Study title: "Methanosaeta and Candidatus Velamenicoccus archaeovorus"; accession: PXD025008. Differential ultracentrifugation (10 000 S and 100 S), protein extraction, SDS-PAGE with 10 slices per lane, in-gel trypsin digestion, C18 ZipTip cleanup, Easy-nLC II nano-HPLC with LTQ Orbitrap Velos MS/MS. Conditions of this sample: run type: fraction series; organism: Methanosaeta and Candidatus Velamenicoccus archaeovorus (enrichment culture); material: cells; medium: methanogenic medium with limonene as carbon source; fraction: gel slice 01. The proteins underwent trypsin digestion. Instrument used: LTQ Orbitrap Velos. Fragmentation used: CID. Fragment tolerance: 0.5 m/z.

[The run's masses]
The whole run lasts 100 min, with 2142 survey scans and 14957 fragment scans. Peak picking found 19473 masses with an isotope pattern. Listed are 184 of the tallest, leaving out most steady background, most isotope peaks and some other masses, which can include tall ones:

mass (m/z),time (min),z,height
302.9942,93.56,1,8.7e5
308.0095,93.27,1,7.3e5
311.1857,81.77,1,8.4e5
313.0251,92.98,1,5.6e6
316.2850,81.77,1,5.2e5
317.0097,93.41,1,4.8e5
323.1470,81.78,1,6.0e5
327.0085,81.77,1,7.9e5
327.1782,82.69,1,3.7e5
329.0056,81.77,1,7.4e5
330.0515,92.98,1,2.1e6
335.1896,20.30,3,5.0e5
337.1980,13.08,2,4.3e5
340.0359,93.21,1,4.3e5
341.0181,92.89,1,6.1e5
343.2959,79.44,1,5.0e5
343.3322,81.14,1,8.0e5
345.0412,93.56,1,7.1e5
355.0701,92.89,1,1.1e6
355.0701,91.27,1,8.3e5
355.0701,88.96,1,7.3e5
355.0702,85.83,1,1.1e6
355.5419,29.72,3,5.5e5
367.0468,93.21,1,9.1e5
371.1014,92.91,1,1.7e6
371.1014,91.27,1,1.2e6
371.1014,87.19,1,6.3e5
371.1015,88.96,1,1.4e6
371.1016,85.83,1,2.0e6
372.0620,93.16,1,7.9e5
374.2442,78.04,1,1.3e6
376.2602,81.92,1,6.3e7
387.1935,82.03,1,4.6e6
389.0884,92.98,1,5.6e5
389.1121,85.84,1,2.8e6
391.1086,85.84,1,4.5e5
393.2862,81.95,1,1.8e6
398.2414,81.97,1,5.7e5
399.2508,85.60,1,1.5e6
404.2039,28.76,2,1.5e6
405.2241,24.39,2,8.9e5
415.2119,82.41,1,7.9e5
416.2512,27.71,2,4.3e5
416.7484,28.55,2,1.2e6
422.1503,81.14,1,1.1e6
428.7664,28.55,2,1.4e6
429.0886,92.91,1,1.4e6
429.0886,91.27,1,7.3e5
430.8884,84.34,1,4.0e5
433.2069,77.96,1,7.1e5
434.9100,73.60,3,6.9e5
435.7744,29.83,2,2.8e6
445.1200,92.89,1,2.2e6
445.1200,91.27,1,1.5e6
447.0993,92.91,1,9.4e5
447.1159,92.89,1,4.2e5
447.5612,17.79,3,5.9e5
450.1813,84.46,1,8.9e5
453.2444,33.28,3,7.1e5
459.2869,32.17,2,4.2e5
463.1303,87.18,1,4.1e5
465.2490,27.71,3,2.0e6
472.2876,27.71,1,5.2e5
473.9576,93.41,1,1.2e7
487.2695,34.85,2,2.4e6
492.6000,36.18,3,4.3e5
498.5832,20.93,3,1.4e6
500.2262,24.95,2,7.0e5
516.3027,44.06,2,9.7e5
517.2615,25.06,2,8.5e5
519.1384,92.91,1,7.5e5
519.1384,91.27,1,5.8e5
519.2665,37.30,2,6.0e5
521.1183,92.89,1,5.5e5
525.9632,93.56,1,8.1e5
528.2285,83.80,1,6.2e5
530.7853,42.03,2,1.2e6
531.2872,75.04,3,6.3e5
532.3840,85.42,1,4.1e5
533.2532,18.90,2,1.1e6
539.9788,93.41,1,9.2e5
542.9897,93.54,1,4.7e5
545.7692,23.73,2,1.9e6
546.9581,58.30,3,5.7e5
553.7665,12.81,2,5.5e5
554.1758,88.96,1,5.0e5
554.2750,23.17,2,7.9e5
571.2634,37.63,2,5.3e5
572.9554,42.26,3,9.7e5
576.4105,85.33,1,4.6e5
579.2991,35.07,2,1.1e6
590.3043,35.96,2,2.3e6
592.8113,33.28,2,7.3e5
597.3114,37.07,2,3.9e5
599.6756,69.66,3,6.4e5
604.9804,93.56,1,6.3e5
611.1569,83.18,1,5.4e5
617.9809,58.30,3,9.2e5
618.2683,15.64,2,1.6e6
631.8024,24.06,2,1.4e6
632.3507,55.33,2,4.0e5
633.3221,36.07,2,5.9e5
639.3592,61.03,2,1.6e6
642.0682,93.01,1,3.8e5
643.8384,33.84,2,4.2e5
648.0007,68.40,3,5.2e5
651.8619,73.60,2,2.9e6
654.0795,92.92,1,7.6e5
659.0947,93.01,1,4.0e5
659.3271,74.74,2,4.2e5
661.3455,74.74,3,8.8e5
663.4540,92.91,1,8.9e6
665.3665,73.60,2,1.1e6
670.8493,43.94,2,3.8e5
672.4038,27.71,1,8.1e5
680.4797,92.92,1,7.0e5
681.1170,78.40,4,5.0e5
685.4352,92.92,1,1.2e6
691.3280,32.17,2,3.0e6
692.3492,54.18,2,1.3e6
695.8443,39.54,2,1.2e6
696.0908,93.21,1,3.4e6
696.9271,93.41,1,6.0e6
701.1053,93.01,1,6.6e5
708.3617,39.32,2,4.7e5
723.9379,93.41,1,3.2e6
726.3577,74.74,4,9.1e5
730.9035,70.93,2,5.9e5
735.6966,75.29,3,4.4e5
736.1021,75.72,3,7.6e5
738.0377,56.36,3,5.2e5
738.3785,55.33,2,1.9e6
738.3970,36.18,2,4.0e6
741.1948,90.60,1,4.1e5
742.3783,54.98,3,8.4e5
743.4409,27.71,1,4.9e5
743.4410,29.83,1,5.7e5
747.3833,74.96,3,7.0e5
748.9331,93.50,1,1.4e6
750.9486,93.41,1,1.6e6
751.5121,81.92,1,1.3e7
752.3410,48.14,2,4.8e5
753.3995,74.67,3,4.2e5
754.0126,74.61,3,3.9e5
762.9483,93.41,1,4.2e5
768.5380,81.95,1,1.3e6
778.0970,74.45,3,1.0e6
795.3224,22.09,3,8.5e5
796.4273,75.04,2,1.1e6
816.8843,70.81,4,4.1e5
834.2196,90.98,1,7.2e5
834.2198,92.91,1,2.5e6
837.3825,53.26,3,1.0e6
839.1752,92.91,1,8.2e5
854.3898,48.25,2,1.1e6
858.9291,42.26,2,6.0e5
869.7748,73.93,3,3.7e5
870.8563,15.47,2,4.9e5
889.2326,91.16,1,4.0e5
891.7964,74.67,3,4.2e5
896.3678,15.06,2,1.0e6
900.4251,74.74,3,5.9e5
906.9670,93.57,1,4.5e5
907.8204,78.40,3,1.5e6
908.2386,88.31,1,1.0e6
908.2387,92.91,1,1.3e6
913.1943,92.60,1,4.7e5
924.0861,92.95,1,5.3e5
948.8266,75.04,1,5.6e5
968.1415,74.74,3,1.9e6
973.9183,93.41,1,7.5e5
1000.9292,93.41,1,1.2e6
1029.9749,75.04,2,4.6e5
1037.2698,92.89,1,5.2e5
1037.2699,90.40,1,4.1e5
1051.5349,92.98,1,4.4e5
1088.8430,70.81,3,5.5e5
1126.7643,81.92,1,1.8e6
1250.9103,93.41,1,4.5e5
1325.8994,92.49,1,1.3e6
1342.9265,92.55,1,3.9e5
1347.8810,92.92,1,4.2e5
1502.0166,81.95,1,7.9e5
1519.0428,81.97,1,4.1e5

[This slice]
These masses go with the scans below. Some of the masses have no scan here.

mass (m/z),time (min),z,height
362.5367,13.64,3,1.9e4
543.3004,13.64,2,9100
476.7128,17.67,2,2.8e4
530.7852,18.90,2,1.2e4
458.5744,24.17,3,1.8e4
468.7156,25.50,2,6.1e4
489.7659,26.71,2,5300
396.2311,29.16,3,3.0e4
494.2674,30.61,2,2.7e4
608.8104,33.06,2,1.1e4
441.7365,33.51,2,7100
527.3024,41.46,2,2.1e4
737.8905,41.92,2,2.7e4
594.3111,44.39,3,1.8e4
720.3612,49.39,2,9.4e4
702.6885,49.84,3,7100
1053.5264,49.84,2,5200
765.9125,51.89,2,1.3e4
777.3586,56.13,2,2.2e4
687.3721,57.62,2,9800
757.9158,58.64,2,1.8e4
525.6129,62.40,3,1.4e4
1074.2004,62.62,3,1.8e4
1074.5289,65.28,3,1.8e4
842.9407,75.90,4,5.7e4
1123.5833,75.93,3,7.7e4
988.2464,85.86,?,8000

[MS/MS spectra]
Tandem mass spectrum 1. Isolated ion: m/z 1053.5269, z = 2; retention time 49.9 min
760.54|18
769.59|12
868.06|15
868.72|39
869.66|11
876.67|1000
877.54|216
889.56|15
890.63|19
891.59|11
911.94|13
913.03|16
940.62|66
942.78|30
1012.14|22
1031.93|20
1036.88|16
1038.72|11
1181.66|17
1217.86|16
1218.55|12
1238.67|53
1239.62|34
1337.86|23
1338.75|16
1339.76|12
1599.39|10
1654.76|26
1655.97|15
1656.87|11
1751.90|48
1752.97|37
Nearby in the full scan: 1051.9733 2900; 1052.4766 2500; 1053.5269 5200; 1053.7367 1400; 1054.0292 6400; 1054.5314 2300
Best match: LIGAPPGYVGYEEGGQLTER
Reliability: 90%
Fragment ions: 760.54 is y7, 868.72 is b9, 869.66 is b9 isotope, 876.67 is y16++, 889.56 is y8, 940.62 is y18++, 1238.67 is y11, 1239.62 is y11 isotope, 1337.86 is y12, 1338.75 is y12 isotope, 1654.76 is y15, 1751.90 is y16, 1752.97 is y16 isotope

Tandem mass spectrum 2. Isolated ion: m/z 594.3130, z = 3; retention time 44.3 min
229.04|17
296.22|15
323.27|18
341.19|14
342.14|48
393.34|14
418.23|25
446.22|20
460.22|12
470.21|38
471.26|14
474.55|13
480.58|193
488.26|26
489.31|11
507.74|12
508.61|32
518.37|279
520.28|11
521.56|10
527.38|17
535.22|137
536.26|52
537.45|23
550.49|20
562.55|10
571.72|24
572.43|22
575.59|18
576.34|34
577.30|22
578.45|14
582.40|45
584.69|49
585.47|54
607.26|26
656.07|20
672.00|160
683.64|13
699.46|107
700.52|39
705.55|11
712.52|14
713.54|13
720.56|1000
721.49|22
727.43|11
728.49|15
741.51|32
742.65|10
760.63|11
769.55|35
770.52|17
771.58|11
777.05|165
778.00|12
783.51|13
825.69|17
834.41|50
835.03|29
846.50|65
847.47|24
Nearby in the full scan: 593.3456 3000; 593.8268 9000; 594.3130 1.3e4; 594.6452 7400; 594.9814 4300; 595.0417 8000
Best match: IDLPEAPVTVNADRDR
Reliability: 99%
Fragment ions: 342.14 is b3, 418.23 is b8++, 480.58 is y13+++, 518.37 is b10++ or y14+++, 571.72 is y10++, 607.26 is y11++, 672.00 is y12++, 720.56 is y13++, 777.05 is y14++, 834.41 is y15++

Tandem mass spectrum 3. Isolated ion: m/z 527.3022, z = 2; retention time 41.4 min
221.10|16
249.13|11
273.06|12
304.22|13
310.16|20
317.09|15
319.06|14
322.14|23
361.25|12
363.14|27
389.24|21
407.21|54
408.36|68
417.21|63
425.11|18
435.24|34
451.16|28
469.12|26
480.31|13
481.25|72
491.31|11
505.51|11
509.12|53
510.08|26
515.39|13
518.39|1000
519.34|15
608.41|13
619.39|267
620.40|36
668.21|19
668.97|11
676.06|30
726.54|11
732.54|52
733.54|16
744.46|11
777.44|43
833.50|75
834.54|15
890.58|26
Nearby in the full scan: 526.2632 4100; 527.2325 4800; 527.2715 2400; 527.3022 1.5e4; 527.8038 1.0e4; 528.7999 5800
Best match: YGTIPIVYK
Reliability: 99%
Fragment ions: 310.16 is y2, 322.14 is b3, 407.21 is a4, 408.36 is y7-H2O++, 417.21 is b4-H2O, 435.24 is b4, 518.39 is prec-H2O++, 619.39 is y5, 620.40 is y5 isotope, 732.54 is y6, 733.54 is y6 isotope, 744.46 is b7, 833.50 is y7, 834.54 is y7 isotope, 890.58 is y8

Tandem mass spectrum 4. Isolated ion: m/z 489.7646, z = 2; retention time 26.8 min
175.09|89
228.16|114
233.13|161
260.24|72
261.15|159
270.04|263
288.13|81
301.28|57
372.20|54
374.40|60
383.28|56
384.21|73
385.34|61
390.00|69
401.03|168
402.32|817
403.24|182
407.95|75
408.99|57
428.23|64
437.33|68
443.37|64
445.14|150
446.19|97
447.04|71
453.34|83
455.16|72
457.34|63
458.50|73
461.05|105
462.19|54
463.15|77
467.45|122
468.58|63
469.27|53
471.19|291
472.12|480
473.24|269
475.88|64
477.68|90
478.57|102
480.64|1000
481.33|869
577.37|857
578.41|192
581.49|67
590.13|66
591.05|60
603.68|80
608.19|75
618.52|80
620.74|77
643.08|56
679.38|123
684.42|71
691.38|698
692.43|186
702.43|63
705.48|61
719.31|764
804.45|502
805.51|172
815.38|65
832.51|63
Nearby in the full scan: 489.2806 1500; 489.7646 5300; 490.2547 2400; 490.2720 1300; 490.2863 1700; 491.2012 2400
Best match: SSLNPGYIK
Reliability: 99%
Fragment ions: 175.09 is b2, 288.13 is b3, 384.21 is b4-H2O, 402.32 is b4, 403.24 is b4 isotope, 480.64 is prec-H2O++, 577.37 is y5, 578.41 is y5 isotope, 691.38 is y6, 692.43 is y6 isotope, 719.31 is b7, 804.45 is y7, 805.51 is y7 isotope, 815.38 is b8-NH3, 832.51 is b8

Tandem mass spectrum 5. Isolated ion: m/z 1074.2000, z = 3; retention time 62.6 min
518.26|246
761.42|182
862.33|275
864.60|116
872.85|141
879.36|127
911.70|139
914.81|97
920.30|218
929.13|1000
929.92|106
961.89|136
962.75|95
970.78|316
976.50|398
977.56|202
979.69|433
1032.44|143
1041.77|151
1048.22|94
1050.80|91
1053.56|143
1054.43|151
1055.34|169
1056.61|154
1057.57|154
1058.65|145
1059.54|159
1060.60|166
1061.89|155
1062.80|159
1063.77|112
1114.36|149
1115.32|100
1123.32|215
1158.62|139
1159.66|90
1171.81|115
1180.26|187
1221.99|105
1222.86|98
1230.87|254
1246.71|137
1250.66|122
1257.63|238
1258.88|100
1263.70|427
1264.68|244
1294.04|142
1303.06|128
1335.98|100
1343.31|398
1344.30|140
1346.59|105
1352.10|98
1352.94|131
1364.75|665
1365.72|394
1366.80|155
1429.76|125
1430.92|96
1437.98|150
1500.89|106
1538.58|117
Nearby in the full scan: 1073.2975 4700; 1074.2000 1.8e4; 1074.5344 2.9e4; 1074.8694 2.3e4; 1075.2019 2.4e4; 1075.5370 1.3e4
Best match: VTRPNGGDLFTVGDAENITWTNTGSVGNSLK
Reliability: 99%
Fragment ions: 518.26 is y5, 761.42 is y8, 862.33 is y9, 929.13 is b18++, 976.50 is y10, 977.56 is y10 isotope, 979.69 is b19++, 1057.57 is b10, 1059.54 is y11-H2O, 1123.32 is b21++, 1158.62 is b11, 1159.66 is b11 isotope, 1180.26 is b22++, 1230.87 is b23++, 1257.63 is b12, 1263.70 is y12, 1264.68 is y12 isotope, 1343.31 is b26-H2O++, 1352.10 is b26++, 1364.75 is y13, 1365.72 is y13 isotope, 1429.76 is b14, 1430.92 is b14 isotope, 1437.98 is b28++

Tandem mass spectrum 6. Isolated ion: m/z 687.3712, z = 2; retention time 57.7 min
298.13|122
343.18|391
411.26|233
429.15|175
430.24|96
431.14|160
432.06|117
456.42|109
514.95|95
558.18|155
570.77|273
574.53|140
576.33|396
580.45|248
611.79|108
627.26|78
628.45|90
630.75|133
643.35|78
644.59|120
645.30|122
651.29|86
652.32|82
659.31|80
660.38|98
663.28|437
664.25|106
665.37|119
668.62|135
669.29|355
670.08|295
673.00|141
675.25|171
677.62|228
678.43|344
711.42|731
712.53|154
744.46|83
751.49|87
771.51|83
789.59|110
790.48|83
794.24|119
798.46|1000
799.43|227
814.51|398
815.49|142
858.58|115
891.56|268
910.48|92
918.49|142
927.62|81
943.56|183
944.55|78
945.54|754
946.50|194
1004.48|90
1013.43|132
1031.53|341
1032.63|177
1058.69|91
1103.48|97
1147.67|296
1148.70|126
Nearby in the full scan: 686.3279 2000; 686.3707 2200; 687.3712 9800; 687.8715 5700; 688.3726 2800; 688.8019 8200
Best match: DVTLFSPSALPAR
Reliability: 99%
Fragment ions: 298.13 is b3-H2O, 343.18 is y3, 411.26 is b4-H2O, 429.15 is b4, 456.42 is y4, 576.33 is b5, 580.45 is y11++, 645.30 is b6-H2O, 663.28 is b6, 664.25 is b6 isotope, 678.43 is prec-H2O++, 711.42 is y7, 712.53 is y7 isotope, 798.46 is y8, 799.43 is y8 isotope, 918.49 is b9, 945.54 is y9, 946.50 is y9 isotope, 1013.43 is b10-H2O, 1031.53 is b10, 1032.63 is b10 isotope, 1058.69 is y10

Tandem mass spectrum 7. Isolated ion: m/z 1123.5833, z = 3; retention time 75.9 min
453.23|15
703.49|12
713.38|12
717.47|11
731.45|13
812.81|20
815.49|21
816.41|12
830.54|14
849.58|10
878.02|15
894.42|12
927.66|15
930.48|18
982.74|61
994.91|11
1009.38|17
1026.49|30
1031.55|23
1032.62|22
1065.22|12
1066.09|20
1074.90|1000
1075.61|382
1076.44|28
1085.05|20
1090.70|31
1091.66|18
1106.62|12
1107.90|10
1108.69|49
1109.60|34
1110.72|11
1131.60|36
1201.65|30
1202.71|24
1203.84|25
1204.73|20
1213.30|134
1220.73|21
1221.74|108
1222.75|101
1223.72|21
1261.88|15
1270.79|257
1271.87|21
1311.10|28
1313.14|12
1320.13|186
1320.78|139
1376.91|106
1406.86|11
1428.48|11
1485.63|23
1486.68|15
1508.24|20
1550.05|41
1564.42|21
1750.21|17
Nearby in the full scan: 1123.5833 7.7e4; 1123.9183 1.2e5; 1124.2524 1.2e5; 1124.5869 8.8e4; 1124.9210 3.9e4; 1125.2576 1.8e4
Best match: ELLDFIVDYLPSPLERPAVAVTDAQTDQPR
Reliability: 90%
Fragment ions: 815.49 is y7, 816.41 is y7 isotope, 982.74 is y18++, 1031.55 is y9, 1074.90 is y20++, 1075.61 is b19-H2O++, 1090.70 is b9-H2O, 1091.66 is b9-H2O isotope, 1108.69 is b9, 1109.60 is b9 isotope, 1201.65 is y11, 1202.71 is y11 isotope, 1221.74 is b10, 1222.75 is b10 isotope, 1320.13 is y24++, 1485.63 is b27++

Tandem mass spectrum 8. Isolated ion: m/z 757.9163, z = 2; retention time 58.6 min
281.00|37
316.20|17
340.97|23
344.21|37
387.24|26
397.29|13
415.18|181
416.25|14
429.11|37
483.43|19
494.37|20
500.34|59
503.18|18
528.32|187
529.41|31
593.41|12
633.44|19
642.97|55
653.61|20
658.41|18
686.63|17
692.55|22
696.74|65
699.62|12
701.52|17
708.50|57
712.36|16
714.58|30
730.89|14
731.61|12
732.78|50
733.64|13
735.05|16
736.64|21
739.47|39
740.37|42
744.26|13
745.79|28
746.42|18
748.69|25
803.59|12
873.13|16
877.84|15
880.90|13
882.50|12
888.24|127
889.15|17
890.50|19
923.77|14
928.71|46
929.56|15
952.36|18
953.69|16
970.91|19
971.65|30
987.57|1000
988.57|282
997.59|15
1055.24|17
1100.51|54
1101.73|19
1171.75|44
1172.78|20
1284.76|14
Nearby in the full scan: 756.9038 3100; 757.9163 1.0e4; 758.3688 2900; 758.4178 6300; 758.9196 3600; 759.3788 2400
Best match: MVIAIPSGITEVER
Reliability: 99%
Fragment ions: 344.21 is b3, 387.24 is a4, 415.18 is b4, 416.25 is b4 isotope, 494.37 is y9++, 500.34 is a5, 528.32 is b5, 529.41 is b5 isotope, 642.97 is y12++, 692.55 is y13++, 987.57 is y9, 988.57 is y9 isotope, 1100.51 is y10, 1171.75 is y11, 1172.78 is y11 isotope

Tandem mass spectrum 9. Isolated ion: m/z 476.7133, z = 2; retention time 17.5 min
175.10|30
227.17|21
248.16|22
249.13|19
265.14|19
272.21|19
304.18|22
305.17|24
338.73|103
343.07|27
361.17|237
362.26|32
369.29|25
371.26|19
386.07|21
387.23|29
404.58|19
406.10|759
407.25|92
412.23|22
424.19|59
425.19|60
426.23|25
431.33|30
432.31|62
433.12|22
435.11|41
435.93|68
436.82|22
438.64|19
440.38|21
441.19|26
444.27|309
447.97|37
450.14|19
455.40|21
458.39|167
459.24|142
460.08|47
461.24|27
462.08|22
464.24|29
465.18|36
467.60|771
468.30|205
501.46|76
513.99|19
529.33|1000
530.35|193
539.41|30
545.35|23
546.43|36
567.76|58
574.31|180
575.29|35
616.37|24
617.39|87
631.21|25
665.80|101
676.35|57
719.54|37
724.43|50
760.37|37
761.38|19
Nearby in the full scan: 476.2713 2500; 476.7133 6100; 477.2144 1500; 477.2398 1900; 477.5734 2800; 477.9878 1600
Best match: EFM(+15.99)PAGER
Reliability: 99%
Fragment ions: 175.10 is y1, 304.18 is y2, 338.73 is y6++, 361.17 is y3, 362.26 is y3 isotope, 406.10 is b3-H2O, 407.25 is b3-H2O isotope, 424.19 is b3, 432.31 is y4, 433.12 is y4 isotope, 467.60 is prec-H2O++, 529.33 is y5, 530.35 is y5 isotope, 574.31 is b5-H2O, 575.29 is b5-H2O isotope, 631.21 is b6-H2O, 676.35 is y6, 760.37 is b7-H2O, 761.38 is b7-H2O isotope

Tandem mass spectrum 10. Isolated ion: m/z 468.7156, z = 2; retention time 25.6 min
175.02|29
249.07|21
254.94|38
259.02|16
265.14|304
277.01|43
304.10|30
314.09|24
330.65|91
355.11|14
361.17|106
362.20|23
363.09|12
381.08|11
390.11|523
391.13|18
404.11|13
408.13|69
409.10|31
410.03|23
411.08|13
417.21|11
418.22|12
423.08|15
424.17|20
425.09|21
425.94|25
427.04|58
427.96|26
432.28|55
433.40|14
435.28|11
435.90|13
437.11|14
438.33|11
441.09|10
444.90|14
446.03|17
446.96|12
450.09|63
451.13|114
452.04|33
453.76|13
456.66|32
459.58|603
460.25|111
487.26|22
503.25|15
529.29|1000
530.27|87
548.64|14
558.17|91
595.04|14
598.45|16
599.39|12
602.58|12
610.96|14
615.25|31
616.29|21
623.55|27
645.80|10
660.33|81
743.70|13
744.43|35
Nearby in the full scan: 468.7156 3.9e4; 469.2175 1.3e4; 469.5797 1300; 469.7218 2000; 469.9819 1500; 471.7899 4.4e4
Relative to scan 9, this peptide measures about 16.00 Da lighter. Shared peaks include that scan's y1, y2, y3, y4 and y5. Shifted by that mass, divided by the ion's charge: that scan's b3 to 408.13, y6 to 660.33, y6++ to 330.65.
Best match: EFMPAGER
Reliability: 99%
Fragment ions: 175.02 is y1, 249.07 is a2, 265.14 is y5++, 277.01 is b2, 304.10 is y2, 330.65 is y6++, 361.17 is y3, 362.20 is y3 isotope, 390.11 is b3-H2O, 391.13 is b3-H2O isotope, 408.13 is b3, 432.28 is y4, 433.40 is y4 isotope, 459.58 is prec-H2O++, 487.26 is b4-H2O, 529.29 is y5, 530.27 is y5 isotope, 558.17 is b5-H2O, 615.25 is b6-H2O, 660.33 is y6, 744.43 is b7-H2O

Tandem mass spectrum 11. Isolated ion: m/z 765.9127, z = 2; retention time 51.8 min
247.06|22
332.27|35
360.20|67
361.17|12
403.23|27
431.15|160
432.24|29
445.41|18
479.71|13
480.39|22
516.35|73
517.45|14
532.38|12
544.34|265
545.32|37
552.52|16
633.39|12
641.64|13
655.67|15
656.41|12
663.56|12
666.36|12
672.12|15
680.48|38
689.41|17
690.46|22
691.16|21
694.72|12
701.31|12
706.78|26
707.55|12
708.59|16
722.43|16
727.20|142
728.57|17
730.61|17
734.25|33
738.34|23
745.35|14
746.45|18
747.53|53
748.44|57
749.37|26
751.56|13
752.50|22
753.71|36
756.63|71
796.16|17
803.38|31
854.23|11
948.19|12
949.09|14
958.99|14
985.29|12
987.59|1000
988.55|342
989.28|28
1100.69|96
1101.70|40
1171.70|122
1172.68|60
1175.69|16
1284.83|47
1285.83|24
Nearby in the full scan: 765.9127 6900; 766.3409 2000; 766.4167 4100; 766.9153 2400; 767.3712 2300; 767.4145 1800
Relative to scan 8, this peptide measures about 15.99 Da heavier. Recurring here: that scan's y9, y10 and y11. Shifted by that mass: that scan's b3 to 360.20, b4 to 431.15, b5 to 544.34.
Best match: M(+15.99)VIAIPSGITEVER
Reliability: 99%
Fragment ions: 247.06 is b2, 332.27 is a3, 360.20 is b3, 361.17 is b3 isotope, 431.15 is b4, 432.24 is b4 isotope, 516.35 is a5, 544.34 is b5, 545.32 is b5 isotope, 803.38 is y7, 987.59 is y9, 988.55 is y9 isotope, 1100.69 is y10, 1101.70 is y10 isotope, 1171.70 is y11, 1172.68 is y11 isotope, 1284.83 is y12, 1285.83 is y12 isotope

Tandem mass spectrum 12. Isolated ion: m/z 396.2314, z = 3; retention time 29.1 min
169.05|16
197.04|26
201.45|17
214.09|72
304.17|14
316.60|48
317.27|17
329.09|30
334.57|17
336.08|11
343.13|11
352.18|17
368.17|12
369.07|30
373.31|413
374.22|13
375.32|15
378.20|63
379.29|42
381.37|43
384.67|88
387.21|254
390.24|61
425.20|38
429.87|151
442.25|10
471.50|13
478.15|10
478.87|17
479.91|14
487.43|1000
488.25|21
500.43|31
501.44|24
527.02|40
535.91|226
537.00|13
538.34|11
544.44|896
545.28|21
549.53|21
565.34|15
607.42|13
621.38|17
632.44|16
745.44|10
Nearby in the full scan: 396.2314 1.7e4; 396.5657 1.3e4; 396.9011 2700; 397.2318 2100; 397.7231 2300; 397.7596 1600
Best match: VNDIITEVKR
Reliability: 99%
Fragment ions: 197.04 is b2-NH3, 214.09 is b2, 316.60 is y5++, 329.09 is b3, 373.31 is y6++, 384.67 is b7-H2O++ or b7-NH3++, 425.20 is b4-NH3, 429.87 is y7++, 487.43 is y8++, 544.44 is y9++

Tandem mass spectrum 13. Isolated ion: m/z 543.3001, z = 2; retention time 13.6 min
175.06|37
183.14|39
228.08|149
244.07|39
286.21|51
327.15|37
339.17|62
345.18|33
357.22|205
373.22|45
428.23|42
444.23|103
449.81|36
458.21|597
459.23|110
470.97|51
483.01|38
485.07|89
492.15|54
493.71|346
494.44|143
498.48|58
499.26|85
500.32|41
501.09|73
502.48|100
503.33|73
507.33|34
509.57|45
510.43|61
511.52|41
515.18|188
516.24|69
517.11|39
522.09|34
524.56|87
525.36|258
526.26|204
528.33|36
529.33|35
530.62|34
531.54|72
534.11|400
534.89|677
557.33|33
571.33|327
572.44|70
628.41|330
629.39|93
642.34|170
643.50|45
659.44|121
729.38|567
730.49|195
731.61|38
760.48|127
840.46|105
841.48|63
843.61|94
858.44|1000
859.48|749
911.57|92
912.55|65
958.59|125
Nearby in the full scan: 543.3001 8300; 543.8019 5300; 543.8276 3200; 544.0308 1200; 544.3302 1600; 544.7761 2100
Best match: VKESALPADR
Reliability: 99%
Fragment ions: 175.06 is y1, 228.08 is b2, 286.21 is y5++, 339.17 is b3-H2O, 357.22 is b3, 444.23 is b4, 458.21 is y4, 459.23 is y4 isotope, 493.71 is y9++, 515.18 is b5, 516.24 is b5 isotope, 534.11 is prec-H2O++, 571.33 is y5, 572.44 is y5 isotope, 628.41 is b6, 629.39 is b6 isotope, 642.34 is y6, 643.50 is y6 isotope, 729.38 is y7, 730.49 is y7 isotope, 840.46 is y8-H2O, 858.44 is y8, 911.57 is b9, 912.55 is b9 isotope

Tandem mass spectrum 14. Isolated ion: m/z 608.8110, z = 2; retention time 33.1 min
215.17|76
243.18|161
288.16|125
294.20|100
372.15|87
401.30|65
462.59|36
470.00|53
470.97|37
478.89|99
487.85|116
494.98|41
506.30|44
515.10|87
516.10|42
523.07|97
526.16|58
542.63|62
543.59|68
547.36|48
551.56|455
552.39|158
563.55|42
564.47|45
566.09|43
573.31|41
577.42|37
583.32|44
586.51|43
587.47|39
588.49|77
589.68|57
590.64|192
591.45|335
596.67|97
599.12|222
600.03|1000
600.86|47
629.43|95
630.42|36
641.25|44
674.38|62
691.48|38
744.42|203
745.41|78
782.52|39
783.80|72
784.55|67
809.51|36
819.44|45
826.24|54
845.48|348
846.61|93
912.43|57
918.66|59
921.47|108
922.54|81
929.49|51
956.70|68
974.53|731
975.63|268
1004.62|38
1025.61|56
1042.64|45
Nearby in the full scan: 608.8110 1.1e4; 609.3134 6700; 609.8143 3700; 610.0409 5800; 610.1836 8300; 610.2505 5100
Best match: LEETDNNLLR
Reliability: 99%
Fragment ions: 215.17 is a2, 243.18 is b2, 288.16 is y2, 372.15 is b3, 401.30 is y3, 478.89 is y8-H2O++, 487.85 is y8++, 600.03 is prec-H2O++, 629.43 is y5, 630.42 is y5 isotope, 744.42 is y6, 745.41 is y6 isotope, 845.48 is y7, 846.61 is y7 isotope, 912.43 is b8-NH3, 929.49 is b8, 974.53 is y8, 975.63 is y8 isotope, 1042.64 is b9

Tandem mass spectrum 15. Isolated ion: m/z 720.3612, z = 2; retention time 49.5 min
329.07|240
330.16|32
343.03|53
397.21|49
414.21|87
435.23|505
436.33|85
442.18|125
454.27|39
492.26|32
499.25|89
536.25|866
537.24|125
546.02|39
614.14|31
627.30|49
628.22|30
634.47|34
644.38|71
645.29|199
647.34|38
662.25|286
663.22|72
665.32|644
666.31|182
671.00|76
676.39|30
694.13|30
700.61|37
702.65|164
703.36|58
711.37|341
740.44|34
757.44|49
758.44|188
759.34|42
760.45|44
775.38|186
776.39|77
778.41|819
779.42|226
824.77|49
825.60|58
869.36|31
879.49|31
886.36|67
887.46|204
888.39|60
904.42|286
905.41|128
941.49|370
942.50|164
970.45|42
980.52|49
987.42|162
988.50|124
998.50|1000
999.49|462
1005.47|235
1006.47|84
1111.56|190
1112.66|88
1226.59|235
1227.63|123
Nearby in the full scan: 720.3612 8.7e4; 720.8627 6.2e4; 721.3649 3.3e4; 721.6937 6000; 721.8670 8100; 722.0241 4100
Best match: VNDLGYLETPYR
Reliability: 99%
Fragment ions: 329.07 is b3, 414.21 is a4, 435.23 is y3, 436.33 is y3 isotope, 442.18 is b4, 499.25 is b5, 536.25 is y4, 537.24 is y4 isotope, 644.38 is b6-H2O, 645.29 is b6-NH3, 647.34 is y5-H2O, 662.25 is b6, 663.22 is b6 isotope, 665.32 is y5, 666.31 is y5 isotope, 671.00 is y11++, 711.37 is prec-H2O++, 757.44 is b7-H2O, 758.44 is b7-NH3, 759.34 is b7-NH3 isotope, 760.45 is y6-H2O, 775.38 is b7, 776.39 is b7 isotope, 778.41 is y6, 779.42 is y6 isotope, 886.36 is b8-H2O, 887.46 is b8-NH3, 888.39 is b8-NH3 isotope, 904.42 is b8, 905.41 is b8 isotope, 941.49 is y7, 942.50 is y7 isotope, 980.52 is y8-H2O, 987.42 is b9-H2O, 998.50 is y8, 999.49 is y8 isotope, 1005.47 is b9, 1006.47 is b9 isotope, 1111.56 is y9, 1112.66 is y9 isotope, 1226.59 is y10, 1227.63 is y10 isotope

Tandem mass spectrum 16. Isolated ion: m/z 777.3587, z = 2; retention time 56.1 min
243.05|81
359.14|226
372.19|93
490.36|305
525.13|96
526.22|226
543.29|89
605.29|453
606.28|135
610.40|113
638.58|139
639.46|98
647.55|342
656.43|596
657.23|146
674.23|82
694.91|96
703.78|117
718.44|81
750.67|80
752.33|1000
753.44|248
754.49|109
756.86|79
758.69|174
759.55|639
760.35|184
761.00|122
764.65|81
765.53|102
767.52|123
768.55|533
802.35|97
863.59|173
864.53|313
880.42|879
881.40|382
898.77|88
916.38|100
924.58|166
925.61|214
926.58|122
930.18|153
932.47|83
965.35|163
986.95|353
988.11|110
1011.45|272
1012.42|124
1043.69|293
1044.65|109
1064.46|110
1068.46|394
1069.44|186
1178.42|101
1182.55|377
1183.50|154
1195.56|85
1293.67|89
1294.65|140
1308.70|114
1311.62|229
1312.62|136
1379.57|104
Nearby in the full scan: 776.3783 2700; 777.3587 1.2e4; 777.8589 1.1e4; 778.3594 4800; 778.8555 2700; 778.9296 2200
Best match: LEENGMQFDMLAR
Reliability: 99%
Fragment ions: 243.05 is b2, 359.14 is y3, 372.19 is b3, 490.36 is y4, 525.13 is b5-H2O, 526.22 is b5-NH3, 543.29 is b5, 605.29 is y5, 606.28 is y5 isotope, 656.43 is y11++, 674.23 is b6, 752.33 is y6, 753.44 is y6 isotope, 768.55 is prec-H2O++, 802.35 is b7, 880.42 is y7, 881.40 is y7 isotope, 1011.45 is y8, 1012.42 is y8 isotope, 1064.46 is b9, 1068.46 is y9, 1069.44 is y9 isotope, 1178.42 is b10-NH3, 1182.55 is y10, 1183.50 is y10 isotope, 1195.56 is b10, 1311.62 is y11, 1312.62 is y11 isotope, 1379.57 is b12

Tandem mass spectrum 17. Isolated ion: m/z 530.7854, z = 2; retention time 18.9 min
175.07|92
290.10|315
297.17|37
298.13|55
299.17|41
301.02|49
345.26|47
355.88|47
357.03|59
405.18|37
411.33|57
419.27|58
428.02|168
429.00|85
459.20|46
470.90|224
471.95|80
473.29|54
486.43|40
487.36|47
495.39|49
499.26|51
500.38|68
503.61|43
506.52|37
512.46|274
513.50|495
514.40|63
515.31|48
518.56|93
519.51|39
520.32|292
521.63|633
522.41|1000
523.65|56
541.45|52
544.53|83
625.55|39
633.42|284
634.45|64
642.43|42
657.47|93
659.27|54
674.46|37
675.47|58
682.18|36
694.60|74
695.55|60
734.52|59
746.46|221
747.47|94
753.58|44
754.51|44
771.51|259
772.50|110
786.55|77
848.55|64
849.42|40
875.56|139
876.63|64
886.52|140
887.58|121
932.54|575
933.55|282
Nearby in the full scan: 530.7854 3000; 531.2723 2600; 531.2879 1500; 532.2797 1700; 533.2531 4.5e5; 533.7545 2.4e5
Best match: KGELLTEDR
Reliability: 99%
Fragment ions: 175.07 is y1, 290.10 is y2, 297.17 is b3-H2O, 298.13 is b3-NH3, 411.33 is b4-NH3, 419.27 is y3, 520.32 is y4, 521.63 is prec-H2O++, 541.45 is b5, 633.42 is y5, 634.45 is y5 isotope, 642.43 is b6, 746.46 is y6, 747.47 is y6 isotope, 753.58 is b7-H2O, 771.51 is b7, 772.50 is b7 isotope, 875.56 is y7, 876.63 is y7 isotope, 886.52 is b8, 932.54 is y8, 933.55 is y8 isotope

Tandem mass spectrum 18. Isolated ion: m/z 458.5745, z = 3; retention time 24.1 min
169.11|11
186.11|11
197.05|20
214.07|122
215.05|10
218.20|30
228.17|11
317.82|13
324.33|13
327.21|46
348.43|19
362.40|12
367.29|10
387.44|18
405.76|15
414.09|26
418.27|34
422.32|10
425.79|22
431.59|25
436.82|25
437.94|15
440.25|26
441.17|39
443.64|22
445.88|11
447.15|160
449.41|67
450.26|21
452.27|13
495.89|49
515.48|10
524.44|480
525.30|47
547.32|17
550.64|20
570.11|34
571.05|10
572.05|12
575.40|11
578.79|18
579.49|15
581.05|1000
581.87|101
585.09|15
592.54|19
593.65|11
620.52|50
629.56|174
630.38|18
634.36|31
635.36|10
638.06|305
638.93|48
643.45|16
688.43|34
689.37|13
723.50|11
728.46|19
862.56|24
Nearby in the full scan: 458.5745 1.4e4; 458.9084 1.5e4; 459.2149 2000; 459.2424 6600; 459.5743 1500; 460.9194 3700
Best match: VNLGKPMSEAEAK
Reliability: 99%
Fragment ions: 197.05 is b2-NH3, 214.07 is b2, 218.20 is y2, 327.21 is b3, 418.27 is y4, 495.89 is y9++, 524.44 is y10++, 581.05 is y11++, 634.36 is y6, 635.36 is y6 isotope, 638.06 is y12++, 862.56 is y8

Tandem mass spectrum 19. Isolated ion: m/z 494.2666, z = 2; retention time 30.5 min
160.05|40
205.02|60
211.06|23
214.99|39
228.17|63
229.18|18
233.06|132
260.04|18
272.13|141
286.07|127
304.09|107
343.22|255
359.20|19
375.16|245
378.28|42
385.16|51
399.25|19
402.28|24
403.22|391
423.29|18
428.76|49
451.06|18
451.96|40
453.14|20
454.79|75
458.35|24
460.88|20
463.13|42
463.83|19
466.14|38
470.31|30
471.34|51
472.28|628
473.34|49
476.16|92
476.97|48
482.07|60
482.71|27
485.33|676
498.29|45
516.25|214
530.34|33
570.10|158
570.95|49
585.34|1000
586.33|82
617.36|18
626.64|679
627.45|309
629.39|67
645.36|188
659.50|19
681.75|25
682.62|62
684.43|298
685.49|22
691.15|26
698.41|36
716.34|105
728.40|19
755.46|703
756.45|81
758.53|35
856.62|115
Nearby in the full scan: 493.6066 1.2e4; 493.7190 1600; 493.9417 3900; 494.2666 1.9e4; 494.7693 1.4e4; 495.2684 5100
Best match: MTAVLEAPR
Reliability: 99%
Fragment ions: 205.02 is a2, 233.06 is b2, 272.13 is y2, 286.07 is b3-H2O, 304.09 is b3, 343.22 is y3, 378.28 is y7++, 385.16 is b4-H2O, 403.22 is b4, 428.76 is y8++, 472.28 is y4, 473.34 is y4 isotope, 485.33 is prec-H2O++, 498.29 is b5-H2O, 516.25 is b5, 585.34 is y5, 586.33 is y5 isotope, 645.36 is b6, 684.43 is y6, 685.49 is y6 isotope, 698.41 is b7-H2O, 716.34 is b7, 755.46 is y7, 756.45 is y7 isotope, 856.62 is y8

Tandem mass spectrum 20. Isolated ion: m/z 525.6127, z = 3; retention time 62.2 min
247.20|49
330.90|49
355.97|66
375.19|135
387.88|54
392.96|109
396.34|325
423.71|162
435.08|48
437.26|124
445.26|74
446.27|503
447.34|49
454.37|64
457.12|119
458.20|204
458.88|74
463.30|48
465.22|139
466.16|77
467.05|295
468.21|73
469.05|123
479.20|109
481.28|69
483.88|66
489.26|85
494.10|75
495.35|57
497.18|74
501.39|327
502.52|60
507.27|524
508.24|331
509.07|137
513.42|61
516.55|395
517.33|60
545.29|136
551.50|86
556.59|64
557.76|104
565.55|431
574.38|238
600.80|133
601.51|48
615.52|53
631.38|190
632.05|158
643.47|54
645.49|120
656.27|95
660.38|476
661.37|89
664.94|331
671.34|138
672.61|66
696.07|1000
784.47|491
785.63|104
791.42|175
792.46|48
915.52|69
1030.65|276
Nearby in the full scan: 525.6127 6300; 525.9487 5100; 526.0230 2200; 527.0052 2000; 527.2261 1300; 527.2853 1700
Best match: ALEFLADIAGGDARR
Reliability: 25%
Fragment ions: 437.26 is b8++, 501.39 is y10++ or b10++, 557.76 is y11++, 574.38 is y5 or b5, 631.38 is y6, 645.49 is b6, 696.07 is y13++

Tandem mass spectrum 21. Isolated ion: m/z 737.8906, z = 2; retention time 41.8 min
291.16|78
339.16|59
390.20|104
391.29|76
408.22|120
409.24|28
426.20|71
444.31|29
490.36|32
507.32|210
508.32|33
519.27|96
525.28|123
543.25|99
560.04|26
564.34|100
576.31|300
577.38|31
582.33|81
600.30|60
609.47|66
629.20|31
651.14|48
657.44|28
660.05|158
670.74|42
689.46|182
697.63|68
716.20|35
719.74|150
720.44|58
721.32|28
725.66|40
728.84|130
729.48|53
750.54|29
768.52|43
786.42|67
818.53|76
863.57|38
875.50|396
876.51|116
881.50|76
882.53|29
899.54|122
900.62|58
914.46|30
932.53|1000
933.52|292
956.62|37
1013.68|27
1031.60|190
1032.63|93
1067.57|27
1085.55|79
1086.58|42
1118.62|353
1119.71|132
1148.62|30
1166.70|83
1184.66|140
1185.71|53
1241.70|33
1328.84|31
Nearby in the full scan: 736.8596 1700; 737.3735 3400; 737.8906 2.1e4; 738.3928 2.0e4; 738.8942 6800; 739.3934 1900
Best match: GVTVSVGGEIGEVGSK
Reliability: 99%
Fragment ions: 291.16 is y3, 339.16 is b4-H2O, 390.20 is y4, 426.20 is b5-H2O, 444.31 is b5, 507.32 is y11-H2O++, 519.27 is y5, 525.28 is b6-H2O, 543.25 is b6, 576.31 is y6, 577.38 is y6 isotope, 582.33 is b7-H2O, 600.30 is b7, 609.47 is y13++, 657.44 is b8, 660.05 is y14++, 689.46 is y7, 728.84 is prec-H2O++, 768.52 is b9-H2O, 786.42 is b9, 818.53 is y8, 875.50 is y9, 876.51 is y9 isotope, 881.50 is b10-H2O, 882.53 is b10-H2O isotope, 899.54 is b10, 900.62 is b10 isotope, 914.46 is y10-H2O, 932.53 is y10, 933.52 is y10 isotope, 956.62 is b11, 1031.60 is y11, 1032.63 is y11 isotope, 1067.57 is b12-H2O, 1085.55 is b12, 1086.58 is b12 isotope, 1118.62 is y12, 1119.71 is y12 isotope, 1166.70 is b13-H2O, 1184.66 is b13, 1185.71 is b13 isotope, 1241.70 is b14, 1328.84 is b15

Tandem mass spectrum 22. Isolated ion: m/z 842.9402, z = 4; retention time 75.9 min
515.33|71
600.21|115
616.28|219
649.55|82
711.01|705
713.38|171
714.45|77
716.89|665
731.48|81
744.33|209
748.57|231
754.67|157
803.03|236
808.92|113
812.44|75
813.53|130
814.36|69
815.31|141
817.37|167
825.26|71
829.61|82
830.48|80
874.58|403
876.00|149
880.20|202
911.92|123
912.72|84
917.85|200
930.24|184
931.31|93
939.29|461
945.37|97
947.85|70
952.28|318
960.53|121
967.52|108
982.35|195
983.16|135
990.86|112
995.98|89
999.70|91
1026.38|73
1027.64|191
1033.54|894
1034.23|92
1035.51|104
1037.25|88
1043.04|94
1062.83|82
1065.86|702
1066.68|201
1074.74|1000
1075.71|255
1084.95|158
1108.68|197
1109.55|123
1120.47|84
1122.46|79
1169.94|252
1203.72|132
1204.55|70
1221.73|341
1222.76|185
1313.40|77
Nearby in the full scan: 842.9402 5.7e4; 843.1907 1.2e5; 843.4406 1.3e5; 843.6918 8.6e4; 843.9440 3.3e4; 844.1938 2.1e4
Same neutral mass as scan 7, in a different charge state and at about the same time. Shared peaks include that scan's b9, b10, y7, y18++ and y20++.
Best match: ELLDFIVDYLPSPLERPAVAVTDAQTDQPR
Reliability: 99%
Fragment ions: 515.33 is y4, 600.21 is b5-H2O, 616.28 is y5, 713.38 is b6-H2O, 714.45 is b6-H2O isotope, 716.89 is y20+++, 731.48 is b6, 744.33 is y6, 754.67 is y21+++, 812.44 is b7-H2O, 815.31 is y7, 930.24 is y8, 931.31 is y8 isotope, 945.37 is b8, 982.35 is y18++, 999.70 is b17++, 1035.51 is b18++, 1043.04 is y28+++, 1074.74 is y20++, 1084.95 is b19++, 1108.68 is b9, 1109.55 is b9 isotope, 1120.47 is b20++, 1169.94 is b21++, 1203.72 is y22-H2O++ or b10-H2O, 1221.73 is b10, 1222.76 is b10 isotope, 1313.40 is b24++

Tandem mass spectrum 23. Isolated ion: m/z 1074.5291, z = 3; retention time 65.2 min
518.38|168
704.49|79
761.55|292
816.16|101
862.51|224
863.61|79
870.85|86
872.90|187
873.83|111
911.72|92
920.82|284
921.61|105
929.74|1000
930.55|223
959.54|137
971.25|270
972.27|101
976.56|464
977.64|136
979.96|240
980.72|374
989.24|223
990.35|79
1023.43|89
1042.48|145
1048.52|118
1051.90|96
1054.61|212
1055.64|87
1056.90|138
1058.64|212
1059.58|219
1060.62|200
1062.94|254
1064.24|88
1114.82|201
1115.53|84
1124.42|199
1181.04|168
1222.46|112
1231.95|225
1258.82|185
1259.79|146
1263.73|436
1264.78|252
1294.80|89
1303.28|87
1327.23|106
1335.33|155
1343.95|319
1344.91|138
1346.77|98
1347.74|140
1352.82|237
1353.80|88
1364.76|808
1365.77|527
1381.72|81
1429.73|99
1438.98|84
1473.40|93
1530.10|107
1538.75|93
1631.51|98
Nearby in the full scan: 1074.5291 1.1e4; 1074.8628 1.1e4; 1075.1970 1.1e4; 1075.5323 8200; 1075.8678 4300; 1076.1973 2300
Against scan 5, this peptide measures about 0.99 Da heavier. Recurring here: that scan's b19++, y5, y8, y9, y10, y12 and y13.
Best match: VTRPN(+0.98)GGDLFTVGDAENITWTNTGSVGNSLK
Reliability: 75%
Fragment ions: 518.38 is y5, 704.49 is y7, 761.55 is y8, 816.16 is b16++, 862.51 is y9, 863.61 is y9 isotope, 872.90 is b17++, 929.74 is b18++, 959.54 is y10-NH3, 971.25 is b19-H2O++, 976.56 is y10, 977.64 is y10 isotope, 979.96 is b19++, 1058.64 is b10, 1059.58 is y11-H2O, 1064.24 is b20-H2O++, 1114.82 is b21-H2O++, 1258.82 is b12, 1263.73 is y12, 1264.78 is y12 isotope, 1303.28 is b25++, 1327.23 is y26++, 1343.95 is b26-H2O++, 1346.77 is y13-H2O, 1347.74 is y13-NH3, 1352.82 is b26++, 1364.76 is y13, 1365.77 is y13 isotope

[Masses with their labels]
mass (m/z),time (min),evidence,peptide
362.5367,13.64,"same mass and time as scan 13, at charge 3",VKESALPADR
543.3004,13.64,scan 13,VKESALPADR
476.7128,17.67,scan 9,EFM(+15.99)PAGER
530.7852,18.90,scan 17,KGELLTEDR
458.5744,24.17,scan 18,VNLGKPMSEAEAK
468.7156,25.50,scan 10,EFMPAGER
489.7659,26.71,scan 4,SSLNPGYIK
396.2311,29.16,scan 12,VNDIITEVKR
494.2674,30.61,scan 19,MTAVLEAPR
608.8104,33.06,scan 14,LEETDNNLLR
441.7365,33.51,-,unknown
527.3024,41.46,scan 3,YGTIPIVYK
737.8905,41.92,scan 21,GVTVSVGGEIGEVGSK
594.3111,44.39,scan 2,IDLPEAPVTVNADRDR
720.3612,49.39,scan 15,VNDLGYLETPYR
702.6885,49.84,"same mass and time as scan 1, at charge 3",LIGAPPGYVGYEEGGQLTER
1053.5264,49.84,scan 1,LIGAPPGYVGYEEGGQLTER
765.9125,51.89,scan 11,M(+15.99)VIAIPSGITEVER
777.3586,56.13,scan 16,LEENGMQFDMLAR
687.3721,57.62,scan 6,DVTLFSPSALPAR
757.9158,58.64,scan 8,MVIAIPSGITEVER
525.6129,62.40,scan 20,ALEFLADIAGGDARR (only a guess)
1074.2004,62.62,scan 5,VTRPNGGDLFTVGDAENITWTNTGSVGNSLK
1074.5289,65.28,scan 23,VTRPN(+0.98)GGDLFTVGDAENITWTNTGSVGNSLK (uncertain)
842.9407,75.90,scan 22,ELLDFIVDYLPSPLERPAVAVTDAQTDQPR
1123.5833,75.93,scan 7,ELLDFIVDYLPSPLERPAVAVTDAQTDQPR
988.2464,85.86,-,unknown